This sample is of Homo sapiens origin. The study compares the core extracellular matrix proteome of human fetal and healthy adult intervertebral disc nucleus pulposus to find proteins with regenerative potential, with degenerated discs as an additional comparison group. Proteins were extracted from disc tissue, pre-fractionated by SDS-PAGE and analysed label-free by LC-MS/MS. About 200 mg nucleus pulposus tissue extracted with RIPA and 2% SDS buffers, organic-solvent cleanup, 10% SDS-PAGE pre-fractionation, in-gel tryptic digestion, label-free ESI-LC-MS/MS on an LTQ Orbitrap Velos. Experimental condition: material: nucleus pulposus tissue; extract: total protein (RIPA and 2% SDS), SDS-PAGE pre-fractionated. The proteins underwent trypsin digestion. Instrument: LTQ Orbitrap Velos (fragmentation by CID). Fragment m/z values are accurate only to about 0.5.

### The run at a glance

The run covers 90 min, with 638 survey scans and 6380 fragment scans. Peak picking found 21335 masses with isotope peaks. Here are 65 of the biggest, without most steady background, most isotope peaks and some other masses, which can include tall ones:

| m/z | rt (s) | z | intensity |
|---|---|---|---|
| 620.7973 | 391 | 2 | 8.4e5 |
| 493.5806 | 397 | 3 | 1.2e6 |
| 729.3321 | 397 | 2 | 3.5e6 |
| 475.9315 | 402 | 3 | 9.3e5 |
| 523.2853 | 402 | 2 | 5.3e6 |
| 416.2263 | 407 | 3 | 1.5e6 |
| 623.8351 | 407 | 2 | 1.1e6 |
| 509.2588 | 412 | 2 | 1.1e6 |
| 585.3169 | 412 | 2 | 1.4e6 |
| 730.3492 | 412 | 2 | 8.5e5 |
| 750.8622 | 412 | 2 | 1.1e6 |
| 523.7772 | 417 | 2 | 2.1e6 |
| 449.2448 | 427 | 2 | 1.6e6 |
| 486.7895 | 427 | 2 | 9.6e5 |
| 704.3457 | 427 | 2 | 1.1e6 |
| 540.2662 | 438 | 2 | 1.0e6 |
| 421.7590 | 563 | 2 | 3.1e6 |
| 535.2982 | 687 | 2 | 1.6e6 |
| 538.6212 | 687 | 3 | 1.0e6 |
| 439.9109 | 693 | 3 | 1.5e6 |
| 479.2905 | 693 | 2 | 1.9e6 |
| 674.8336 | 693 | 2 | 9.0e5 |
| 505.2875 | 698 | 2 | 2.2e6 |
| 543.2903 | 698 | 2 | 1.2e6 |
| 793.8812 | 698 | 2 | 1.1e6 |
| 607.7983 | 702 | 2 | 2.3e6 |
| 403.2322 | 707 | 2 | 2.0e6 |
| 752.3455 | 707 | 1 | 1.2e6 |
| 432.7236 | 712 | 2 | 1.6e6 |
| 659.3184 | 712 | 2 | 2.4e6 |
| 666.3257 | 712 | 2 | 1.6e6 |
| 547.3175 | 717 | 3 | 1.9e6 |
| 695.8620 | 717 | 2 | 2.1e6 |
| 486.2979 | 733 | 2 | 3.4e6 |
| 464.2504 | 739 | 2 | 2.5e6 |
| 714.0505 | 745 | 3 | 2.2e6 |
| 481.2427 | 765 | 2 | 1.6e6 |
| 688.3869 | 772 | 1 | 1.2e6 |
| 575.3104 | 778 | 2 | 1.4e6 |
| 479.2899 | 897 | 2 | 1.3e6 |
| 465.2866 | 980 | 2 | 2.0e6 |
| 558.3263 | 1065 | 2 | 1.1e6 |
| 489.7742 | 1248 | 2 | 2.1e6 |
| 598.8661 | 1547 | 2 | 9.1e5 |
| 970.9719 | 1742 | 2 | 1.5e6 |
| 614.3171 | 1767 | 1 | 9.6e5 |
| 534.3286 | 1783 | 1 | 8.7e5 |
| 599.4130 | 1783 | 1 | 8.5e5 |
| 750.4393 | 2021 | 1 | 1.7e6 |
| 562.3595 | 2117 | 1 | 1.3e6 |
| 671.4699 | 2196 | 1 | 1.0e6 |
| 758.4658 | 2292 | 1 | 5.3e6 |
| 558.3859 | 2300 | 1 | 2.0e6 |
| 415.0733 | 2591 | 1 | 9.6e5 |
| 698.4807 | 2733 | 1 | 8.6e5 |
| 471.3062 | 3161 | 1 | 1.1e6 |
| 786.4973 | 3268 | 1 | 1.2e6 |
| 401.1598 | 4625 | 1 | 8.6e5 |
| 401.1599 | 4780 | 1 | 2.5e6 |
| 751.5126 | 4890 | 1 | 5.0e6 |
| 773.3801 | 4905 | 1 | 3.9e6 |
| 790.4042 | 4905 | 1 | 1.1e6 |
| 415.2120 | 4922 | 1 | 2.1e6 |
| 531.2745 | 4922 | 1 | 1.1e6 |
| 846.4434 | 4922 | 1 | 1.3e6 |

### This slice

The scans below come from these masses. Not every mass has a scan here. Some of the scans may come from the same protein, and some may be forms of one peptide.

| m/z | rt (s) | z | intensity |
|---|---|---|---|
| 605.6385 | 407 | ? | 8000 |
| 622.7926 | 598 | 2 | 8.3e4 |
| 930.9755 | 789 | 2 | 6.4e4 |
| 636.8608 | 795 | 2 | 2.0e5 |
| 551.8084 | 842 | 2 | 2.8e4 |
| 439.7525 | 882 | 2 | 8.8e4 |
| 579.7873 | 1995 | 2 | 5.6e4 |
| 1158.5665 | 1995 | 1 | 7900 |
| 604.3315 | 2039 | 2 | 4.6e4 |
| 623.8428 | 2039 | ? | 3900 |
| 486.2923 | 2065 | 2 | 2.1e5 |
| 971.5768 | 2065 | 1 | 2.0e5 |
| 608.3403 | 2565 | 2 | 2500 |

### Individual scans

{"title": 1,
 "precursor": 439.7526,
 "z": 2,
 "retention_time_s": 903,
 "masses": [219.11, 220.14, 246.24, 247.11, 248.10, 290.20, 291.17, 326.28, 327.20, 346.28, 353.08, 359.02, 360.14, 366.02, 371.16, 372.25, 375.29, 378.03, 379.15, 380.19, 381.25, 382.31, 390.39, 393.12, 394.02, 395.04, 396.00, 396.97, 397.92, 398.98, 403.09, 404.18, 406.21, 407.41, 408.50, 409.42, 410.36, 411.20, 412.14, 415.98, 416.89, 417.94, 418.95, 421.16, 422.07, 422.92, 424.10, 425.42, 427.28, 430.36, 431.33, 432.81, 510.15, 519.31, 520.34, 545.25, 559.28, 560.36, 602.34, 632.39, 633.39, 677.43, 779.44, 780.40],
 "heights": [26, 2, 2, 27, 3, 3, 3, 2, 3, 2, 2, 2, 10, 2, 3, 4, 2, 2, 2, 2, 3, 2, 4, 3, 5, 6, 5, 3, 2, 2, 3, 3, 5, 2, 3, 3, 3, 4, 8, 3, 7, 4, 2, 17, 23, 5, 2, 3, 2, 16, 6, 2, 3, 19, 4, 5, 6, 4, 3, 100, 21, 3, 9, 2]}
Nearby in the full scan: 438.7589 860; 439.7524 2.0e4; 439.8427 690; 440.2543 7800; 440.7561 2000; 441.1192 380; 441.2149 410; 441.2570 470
Labelled peaks:
a2	219.11
b2	247.11
y3	291.17
b3	360.14
y4	406.21
y5	519.31
y5 13C	520.34
y6	632.39
y6 13C	633.39
y7	779.44
y7 13C	780.40
Best hit: VFLIDGSK (0.98)

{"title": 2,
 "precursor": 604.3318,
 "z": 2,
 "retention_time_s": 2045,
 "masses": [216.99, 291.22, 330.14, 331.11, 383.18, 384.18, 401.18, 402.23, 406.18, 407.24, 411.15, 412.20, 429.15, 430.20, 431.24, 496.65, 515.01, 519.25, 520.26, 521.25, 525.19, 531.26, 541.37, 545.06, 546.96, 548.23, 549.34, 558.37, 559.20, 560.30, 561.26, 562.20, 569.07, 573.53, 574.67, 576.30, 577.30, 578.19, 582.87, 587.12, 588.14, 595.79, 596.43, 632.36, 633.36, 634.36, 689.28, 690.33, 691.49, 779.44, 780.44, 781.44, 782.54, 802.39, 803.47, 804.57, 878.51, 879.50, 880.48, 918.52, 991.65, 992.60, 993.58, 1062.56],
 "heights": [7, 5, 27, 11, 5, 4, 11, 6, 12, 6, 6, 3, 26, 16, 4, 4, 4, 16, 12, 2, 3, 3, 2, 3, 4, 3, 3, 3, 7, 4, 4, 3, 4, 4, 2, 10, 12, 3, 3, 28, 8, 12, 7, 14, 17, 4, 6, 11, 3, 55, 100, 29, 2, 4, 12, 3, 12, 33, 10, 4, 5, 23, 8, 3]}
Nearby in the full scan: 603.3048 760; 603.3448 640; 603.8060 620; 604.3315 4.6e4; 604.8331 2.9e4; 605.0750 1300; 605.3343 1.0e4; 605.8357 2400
Against scan 1, the neutral mass is about 329.16 Da heavier. Recurring here: scan 1's y3, y4, y5, y6 and y7. Shifted by that mass: that scan's b2 to 576.30 (b5 here), b3 to 689.28 (b6 here).
Labelled peaks:
b2	216.99
y3	291.22
b3	330.14
a4	401.18
y4	406.18
b4-18	411.15
b4	429.15
y5	519.25
b5-18	558.37
b5	576.30
y6	632.36
b6	689.28
y7	779.44
b7	802.39
y8	878.51
y9	991.65
Best hit: TDLVFLIDGSK (0.99)

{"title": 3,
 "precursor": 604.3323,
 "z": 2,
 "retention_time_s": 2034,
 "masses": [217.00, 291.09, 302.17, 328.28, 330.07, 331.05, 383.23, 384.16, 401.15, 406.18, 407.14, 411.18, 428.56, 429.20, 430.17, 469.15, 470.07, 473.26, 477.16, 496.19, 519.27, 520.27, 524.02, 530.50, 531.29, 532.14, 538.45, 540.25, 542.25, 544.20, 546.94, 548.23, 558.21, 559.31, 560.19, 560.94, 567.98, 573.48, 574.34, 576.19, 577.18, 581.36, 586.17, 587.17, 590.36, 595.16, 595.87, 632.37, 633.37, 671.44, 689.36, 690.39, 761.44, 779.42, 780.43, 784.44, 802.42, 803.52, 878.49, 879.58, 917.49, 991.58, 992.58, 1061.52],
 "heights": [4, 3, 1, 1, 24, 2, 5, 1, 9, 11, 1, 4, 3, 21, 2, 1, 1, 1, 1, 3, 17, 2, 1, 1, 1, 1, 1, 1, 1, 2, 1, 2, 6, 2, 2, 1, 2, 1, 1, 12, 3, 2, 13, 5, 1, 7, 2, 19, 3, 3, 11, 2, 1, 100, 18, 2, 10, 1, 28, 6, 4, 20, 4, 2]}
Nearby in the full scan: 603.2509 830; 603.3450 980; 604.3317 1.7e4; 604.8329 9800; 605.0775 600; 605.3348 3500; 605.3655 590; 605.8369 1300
Same precursor as scan 2 and at about the same time. Recurring here: that scan's b7, y3, y4, y5, y6, y7, y8 and y9.
Labelled peaks:
b2	217.00
y3	291.09
b3	330.07
a4	401.15
y4	406.18
y4 13C	407.14
b4-18	411.18
b4	429.20
b4 13C	430.17
y9(2+)	496.19
y5	519.27
y5 13C	520.27
a5	548.23
b5-18	558.21
b5	576.19
b5 13C	577.18
y6	632.37
y6 13C	633.37
b6-18	671.44
b6	689.36
b6 13C	690.39
y7	779.42
y7 13C	780.43
b7	802.42
b7 13C	803.52
y8	878.49
y8 13C	879.58
b8	917.49
y9	991.58
y9 13C	992.58
b10	1061.52
Best hit: TDLVFLIDGSK (0.99)

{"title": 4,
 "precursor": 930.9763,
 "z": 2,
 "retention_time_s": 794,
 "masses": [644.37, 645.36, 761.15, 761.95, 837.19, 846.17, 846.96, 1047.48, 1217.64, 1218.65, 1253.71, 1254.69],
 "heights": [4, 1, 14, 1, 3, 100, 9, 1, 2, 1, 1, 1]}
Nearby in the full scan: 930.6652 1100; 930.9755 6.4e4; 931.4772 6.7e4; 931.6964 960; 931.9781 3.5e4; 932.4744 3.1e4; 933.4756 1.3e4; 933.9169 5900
Labelled peaks:
y6	644.37
y6 13C	645.36
y16(2+)	761.15
y18-18(2+)	837.19
y18(2+)	846.17
b12	1047.48
b14	1217.64
b14 13C	1218.65
Best hit: GIP(+15.99)GPP(+15.99)GPP(+15.99)GTAGLP(+15.99)GELGR (0.35)

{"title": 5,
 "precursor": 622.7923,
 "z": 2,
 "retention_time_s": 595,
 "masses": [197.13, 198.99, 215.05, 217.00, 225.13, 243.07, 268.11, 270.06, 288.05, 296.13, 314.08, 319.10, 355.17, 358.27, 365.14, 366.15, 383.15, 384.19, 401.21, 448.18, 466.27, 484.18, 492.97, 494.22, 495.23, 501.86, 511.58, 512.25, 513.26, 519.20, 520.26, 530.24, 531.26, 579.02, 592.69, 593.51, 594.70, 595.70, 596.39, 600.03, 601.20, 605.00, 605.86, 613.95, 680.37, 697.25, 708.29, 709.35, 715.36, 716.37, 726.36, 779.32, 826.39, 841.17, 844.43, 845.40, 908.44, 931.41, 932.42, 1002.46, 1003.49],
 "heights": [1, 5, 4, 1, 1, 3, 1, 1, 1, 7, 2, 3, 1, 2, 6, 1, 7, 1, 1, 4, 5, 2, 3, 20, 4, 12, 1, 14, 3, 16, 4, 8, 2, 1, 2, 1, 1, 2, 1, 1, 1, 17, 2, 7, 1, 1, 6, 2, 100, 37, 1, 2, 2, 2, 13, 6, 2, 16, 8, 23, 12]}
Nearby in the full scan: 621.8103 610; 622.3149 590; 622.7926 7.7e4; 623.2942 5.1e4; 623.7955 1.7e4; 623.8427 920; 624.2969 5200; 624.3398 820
Labelled peaks:
a2	215.05
b2	243.07
b3-18	296.13
b3	314.08
y2	319.10
y6(2+)	358.27
b4-18	383.15
b4-18 13C	384.19
y3	448.18
y8(2+)	466.27
y9(2+)	501.86
b5-18	512.25
y4	519.20
y4 13C	520.26
b5	530.24
b5 13C	531.26
p-18(2+)	613.95
b7-18	708.29
y6	715.36
y6 13C	716.37
b7	726.36
b8-18	779.32
y7	844.43
y7 13C	845.40
y8	931.41
y8 13C	932.42
y9	1002.46
y9 13C	1003.49
Best hit: EIASEPVAEHY (0.99)

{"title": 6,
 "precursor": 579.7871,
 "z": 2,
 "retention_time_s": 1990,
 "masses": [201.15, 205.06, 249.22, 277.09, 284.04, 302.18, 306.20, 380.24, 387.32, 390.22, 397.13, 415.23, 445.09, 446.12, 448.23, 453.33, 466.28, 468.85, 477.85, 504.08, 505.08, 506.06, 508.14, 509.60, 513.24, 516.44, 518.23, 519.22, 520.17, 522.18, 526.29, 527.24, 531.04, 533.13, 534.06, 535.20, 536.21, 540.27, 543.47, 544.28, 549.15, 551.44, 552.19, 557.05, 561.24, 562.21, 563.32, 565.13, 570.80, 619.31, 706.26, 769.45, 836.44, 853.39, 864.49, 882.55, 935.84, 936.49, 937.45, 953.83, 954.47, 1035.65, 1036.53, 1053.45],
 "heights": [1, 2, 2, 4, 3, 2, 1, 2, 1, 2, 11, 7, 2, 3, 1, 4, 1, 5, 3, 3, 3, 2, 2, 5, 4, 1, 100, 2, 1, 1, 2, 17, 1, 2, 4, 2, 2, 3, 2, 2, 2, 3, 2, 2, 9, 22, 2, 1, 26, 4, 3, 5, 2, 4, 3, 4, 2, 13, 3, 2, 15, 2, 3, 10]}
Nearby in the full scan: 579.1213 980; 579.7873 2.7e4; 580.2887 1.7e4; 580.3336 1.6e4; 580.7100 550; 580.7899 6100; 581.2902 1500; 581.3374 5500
Labelled peaks:
a2	249.22
b2	277.09
y4	453.33
b4	505.08
y5	540.27
p-18(2+)	570.80
b5	619.31
b6	706.26
y7	769.45
b7	853.39
y8-18	864.49
y8	882.55
b8-18	936.49
b8	954.47
b9-17	1036.53
b9	1053.45
Best hit: YLIDNSFTVS (0.99)

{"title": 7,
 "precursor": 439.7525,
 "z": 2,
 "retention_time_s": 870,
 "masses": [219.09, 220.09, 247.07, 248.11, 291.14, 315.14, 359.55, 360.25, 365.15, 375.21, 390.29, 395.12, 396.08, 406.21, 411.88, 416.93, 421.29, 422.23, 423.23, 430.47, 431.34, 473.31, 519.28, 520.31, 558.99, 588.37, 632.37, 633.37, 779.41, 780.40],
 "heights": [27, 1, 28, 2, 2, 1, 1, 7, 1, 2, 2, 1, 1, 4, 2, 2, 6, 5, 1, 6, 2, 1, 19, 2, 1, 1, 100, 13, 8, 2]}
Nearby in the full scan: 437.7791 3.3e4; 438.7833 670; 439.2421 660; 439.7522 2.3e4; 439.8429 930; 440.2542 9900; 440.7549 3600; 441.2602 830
The same precursor as scan 1. The peaks in common include that scan's b2, b3, y4, y5, y6 and y7.
Labelled peaks:
a2	219.09
b2	247.07
b3	360.25
y7(2+)	390.29
y4	406.21
y5	519.28
y5 13C	520.31
b5	588.37
y6	632.37
y6 13C	633.37
y7	779.41
y7 13C	780.40
Best hit: VFLIDGSK (0.99)

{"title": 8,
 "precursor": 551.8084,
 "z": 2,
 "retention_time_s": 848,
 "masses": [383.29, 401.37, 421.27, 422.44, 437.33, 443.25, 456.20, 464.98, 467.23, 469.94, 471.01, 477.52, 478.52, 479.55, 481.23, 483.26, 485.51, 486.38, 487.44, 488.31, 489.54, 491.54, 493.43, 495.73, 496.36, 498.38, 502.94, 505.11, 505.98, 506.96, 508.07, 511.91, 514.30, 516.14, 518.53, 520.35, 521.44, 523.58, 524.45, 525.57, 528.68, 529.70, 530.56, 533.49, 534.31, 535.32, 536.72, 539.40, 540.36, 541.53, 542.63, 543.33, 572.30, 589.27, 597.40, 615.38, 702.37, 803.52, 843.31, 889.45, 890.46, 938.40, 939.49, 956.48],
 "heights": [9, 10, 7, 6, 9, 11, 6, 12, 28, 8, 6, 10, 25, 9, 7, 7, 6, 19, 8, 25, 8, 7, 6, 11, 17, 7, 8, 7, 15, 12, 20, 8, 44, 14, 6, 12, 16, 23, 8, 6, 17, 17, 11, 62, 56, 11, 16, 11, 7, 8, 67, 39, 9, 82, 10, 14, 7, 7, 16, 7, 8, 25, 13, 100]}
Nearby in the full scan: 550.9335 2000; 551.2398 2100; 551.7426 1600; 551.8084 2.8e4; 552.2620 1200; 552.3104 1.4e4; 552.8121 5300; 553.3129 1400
Labelled peaks:
b4-18	383.29
y4	488.31
b5-18	496.36
b5	514.30
p-18(2+)	542.63
y5	589.27
b6-18	597.40
b6	615.38
y6	702.37
y7	803.52
y8	890.46
b9	956.48
Best hit: VISTITNNIQ (0.99)

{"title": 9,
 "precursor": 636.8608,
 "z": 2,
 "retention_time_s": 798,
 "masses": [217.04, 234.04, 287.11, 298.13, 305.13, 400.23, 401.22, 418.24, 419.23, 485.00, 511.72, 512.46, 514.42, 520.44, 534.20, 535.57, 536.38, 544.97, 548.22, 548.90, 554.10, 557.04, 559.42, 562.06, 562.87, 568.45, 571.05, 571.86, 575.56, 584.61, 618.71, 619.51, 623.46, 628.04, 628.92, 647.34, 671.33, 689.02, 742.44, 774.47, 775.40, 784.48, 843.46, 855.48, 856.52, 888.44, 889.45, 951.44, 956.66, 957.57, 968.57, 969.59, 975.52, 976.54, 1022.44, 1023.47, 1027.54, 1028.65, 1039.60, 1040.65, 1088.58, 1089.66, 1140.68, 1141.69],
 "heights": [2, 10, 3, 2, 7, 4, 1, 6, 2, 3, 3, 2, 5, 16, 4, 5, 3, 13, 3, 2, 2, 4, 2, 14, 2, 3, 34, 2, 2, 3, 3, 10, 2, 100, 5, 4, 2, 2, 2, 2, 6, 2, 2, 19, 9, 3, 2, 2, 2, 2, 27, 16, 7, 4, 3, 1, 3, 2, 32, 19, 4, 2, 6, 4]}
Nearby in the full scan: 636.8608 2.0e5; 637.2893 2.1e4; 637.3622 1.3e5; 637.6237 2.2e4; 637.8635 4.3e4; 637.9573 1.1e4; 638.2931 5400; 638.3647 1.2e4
Labelled peaks:
y2	234.04
y3-18	287.11
b3	298.13
y3	305.13
y4-18	400.23
y4	418.24
y4 13C	419.23
b10(2+)	520.44
y10(2+)	544.97
b11-18(2+)	562.06
b11(2+)	571.05
p-18(2+)	628.04
b7	742.44
b8	855.48
b8 13C	856.52
y8	888.44
y8 13C	889.45
b9	968.57
b9 13C	969.59
y9	975.52
y9 13C	976.54
b10	1039.60
b10 13C	1040.65
y10	1088.58
y10 13C	1089.66
b11	1140.68
b11 13C	1141.69
Best hit: AIISNKDILATN (0.99)

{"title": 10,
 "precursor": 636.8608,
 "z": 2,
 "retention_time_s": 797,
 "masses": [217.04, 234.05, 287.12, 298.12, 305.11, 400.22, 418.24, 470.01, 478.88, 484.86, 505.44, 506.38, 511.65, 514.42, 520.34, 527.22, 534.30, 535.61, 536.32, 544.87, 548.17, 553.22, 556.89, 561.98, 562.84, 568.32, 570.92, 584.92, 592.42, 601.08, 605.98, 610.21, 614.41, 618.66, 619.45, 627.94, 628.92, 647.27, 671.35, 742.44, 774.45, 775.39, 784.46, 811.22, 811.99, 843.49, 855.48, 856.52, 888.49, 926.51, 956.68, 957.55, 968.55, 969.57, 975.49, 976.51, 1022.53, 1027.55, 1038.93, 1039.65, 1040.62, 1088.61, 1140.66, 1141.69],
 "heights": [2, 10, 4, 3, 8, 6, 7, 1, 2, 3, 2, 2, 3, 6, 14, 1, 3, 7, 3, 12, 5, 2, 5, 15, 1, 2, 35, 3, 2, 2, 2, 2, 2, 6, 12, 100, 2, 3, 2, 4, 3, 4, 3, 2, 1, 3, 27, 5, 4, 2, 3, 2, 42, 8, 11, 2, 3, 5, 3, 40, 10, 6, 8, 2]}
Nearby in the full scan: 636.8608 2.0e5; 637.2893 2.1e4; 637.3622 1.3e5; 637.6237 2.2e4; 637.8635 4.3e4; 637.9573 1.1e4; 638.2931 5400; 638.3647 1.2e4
Same precursor as scan 9 and at about the same time. Recurring here: that scan's b11(2+), y2, y3, y4, y8, y9, y10 and y10(2+).
Labelled peaks:
y2	234.05
y3-18	287.12
b3	298.12
y3	305.11
y4-18	400.22
y4	418.24
b10(2+)	520.34
y10(2+)	544.87
b11-18(2+)	561.98
b11(2+)	570.92
p-18(2+)	627.94
b7	742.44
y7	774.45
b8	855.48
b8 13C	856.52
y8	888.49
b9	968.55
b9 13C	969.57
y9	975.49
y9 13C	976.51
b10-17	1022.53
b10	1039.65
b10 13C	1040.62
y10	1088.61
b11	1140.66
b11 13C	1141.69
Best hit: AIISNKDILATN (0.99)

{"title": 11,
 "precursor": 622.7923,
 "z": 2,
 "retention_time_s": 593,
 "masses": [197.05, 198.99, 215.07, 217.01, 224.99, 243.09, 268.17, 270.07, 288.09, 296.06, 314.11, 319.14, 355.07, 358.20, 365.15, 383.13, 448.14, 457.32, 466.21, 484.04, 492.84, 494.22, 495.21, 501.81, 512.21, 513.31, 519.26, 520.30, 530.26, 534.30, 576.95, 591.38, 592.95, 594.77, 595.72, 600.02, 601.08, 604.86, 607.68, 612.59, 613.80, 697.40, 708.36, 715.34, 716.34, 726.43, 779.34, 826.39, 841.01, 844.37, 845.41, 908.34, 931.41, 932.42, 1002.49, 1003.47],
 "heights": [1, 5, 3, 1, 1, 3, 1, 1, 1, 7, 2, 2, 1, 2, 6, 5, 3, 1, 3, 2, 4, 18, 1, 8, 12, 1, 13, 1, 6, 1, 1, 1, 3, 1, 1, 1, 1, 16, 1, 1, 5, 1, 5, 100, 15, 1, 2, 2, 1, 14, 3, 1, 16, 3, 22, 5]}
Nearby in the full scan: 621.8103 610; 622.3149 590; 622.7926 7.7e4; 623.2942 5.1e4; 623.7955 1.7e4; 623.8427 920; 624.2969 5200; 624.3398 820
Same precursor as scan 5 and at about the same time. Recurring here: scan 5's y4, y6, y6(2+), y7, y8, y8(2+), y9 and y9(2+).
Labelled peaks:
a2	215.07
b2	243.09
b3-18	296.06
y2	319.14
y6(2+)	358.20
b4-18	383.13
y3	448.14
y8(2+)	466.21
y9-18(2+)	492.84
y9(2+)	501.81
b5-18	512.21
b5-18 13C	513.31
y4	519.26
y4 13C	520.30
b5	530.26
p-18(2+)	613.80
b7-18	708.36
y6	715.34
y6 13C	716.34
b8-18	779.34
y7-18	826.39
y7	844.37
y7 13C	845.41
y8	931.41
y8 13C	932.42
y9	1002.49
y9 13C	1003.47
Best hit: EIASEPVAEHY (0.99)

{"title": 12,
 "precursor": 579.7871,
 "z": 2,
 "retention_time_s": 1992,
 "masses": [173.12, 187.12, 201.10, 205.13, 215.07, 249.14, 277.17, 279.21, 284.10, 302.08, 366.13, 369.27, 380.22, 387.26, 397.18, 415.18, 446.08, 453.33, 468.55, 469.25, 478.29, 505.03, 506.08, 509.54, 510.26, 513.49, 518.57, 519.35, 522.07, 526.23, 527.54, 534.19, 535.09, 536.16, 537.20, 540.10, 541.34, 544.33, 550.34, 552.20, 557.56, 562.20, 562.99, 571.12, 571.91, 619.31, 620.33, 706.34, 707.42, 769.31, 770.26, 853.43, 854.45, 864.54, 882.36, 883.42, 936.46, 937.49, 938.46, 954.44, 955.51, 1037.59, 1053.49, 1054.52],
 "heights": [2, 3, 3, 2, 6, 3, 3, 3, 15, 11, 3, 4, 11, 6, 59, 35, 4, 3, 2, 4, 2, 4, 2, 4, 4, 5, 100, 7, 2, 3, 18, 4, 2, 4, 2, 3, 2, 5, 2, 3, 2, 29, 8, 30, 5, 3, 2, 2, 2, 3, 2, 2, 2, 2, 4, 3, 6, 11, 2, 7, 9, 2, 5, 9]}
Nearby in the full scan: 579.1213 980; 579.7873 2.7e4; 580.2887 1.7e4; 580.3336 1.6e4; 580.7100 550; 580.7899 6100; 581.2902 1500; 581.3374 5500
Same precursor as scan 6 and at about the same time. Shared peaks include that scan's b6, b7, b8, b9, y4, y5, y7 and y8.
Labelled peaks:
y2-18	187.12
y2	205.13
a2	249.14
b2	277.17
y4	453.33
y5	540.10
b5	619.31
b6	706.34
y7	769.31
y7 13C	770.26
b7	853.43
y8	882.36
y8 13C	883.42
b8-18	936.46
b8-17	937.49
b8-17 13C	938.46
b8	954.44
b9	1053.49
Best hit: YLIDNSFTVS (0.90)

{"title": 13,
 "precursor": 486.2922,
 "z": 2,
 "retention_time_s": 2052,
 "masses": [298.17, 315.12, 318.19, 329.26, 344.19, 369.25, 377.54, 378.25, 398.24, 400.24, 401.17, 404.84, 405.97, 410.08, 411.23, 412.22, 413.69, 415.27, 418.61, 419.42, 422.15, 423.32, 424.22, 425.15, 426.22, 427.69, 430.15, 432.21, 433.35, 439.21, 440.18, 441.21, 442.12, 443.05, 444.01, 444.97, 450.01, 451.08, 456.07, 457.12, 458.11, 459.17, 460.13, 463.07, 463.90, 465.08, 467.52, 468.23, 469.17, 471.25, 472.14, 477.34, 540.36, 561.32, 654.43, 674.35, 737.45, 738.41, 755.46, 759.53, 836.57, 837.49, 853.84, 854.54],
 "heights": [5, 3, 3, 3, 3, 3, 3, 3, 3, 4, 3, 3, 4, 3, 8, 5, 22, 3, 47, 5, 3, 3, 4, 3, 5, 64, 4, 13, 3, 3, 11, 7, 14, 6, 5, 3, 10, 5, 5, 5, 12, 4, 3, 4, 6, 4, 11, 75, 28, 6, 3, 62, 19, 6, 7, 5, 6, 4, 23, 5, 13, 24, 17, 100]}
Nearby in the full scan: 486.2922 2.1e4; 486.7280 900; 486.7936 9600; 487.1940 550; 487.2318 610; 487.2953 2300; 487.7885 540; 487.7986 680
Labelled peaks:
b3	298.17
y3	318.19
b4	411.23
y4-17	415.27
y4	432.21
y4 13C	433.35
p-18(2+)	477.34
b5	540.36
y5	561.32
b6	654.43
y6	674.35
b7-18	737.45
b7	755.46
b8-18	836.57
b8-17	837.49
b8	854.54
Best hit: LAILENTVV (0.99)

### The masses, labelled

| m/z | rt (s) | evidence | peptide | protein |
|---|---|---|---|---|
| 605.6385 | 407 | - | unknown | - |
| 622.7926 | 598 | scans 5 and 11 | EIASEPVAEHY | MATN1 |
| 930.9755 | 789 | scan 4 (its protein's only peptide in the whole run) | GIP(+15.99)GPP(+15.99)GPP(+15.99)GTAGLP(+15.99)GELGR (only a guess) | COL9A1, if the peptide is right (rests on one peptide) |
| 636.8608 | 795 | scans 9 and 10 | AIISNKDILATN | TGFBI |
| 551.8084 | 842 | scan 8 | VISTITNNIQ | TGFBI |
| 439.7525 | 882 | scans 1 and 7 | VFLIDGSK | MATN1 |
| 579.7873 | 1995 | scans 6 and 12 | YLIDNSFTVS | MATN1 |
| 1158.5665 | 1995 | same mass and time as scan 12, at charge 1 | YLIDNSFTVS | MATN1 |
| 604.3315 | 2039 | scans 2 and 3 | TDLVFLIDGSK | MATN1 |
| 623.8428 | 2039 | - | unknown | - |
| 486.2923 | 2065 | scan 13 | LAILENTVV | MATN1 |
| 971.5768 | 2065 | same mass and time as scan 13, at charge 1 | LAILENTVV | MATN1 |
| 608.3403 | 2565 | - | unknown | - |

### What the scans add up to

- Scans 1, 2, 3, 5, 6, 7, 11, 12 and 13: 5 peptides of Matrilin-1 (MATN1, P21941). These scans cover residues 274-284, 360-369, 421-431 and 488-496 of its 496 residues.
- Scans 8, 9 and 10: 2 peptides of Transforming growth factor-beta-induced protein ig-h3 (TGFBI, Q15582). These scans cover residues 235-244 and 350-361 of its 683 residues.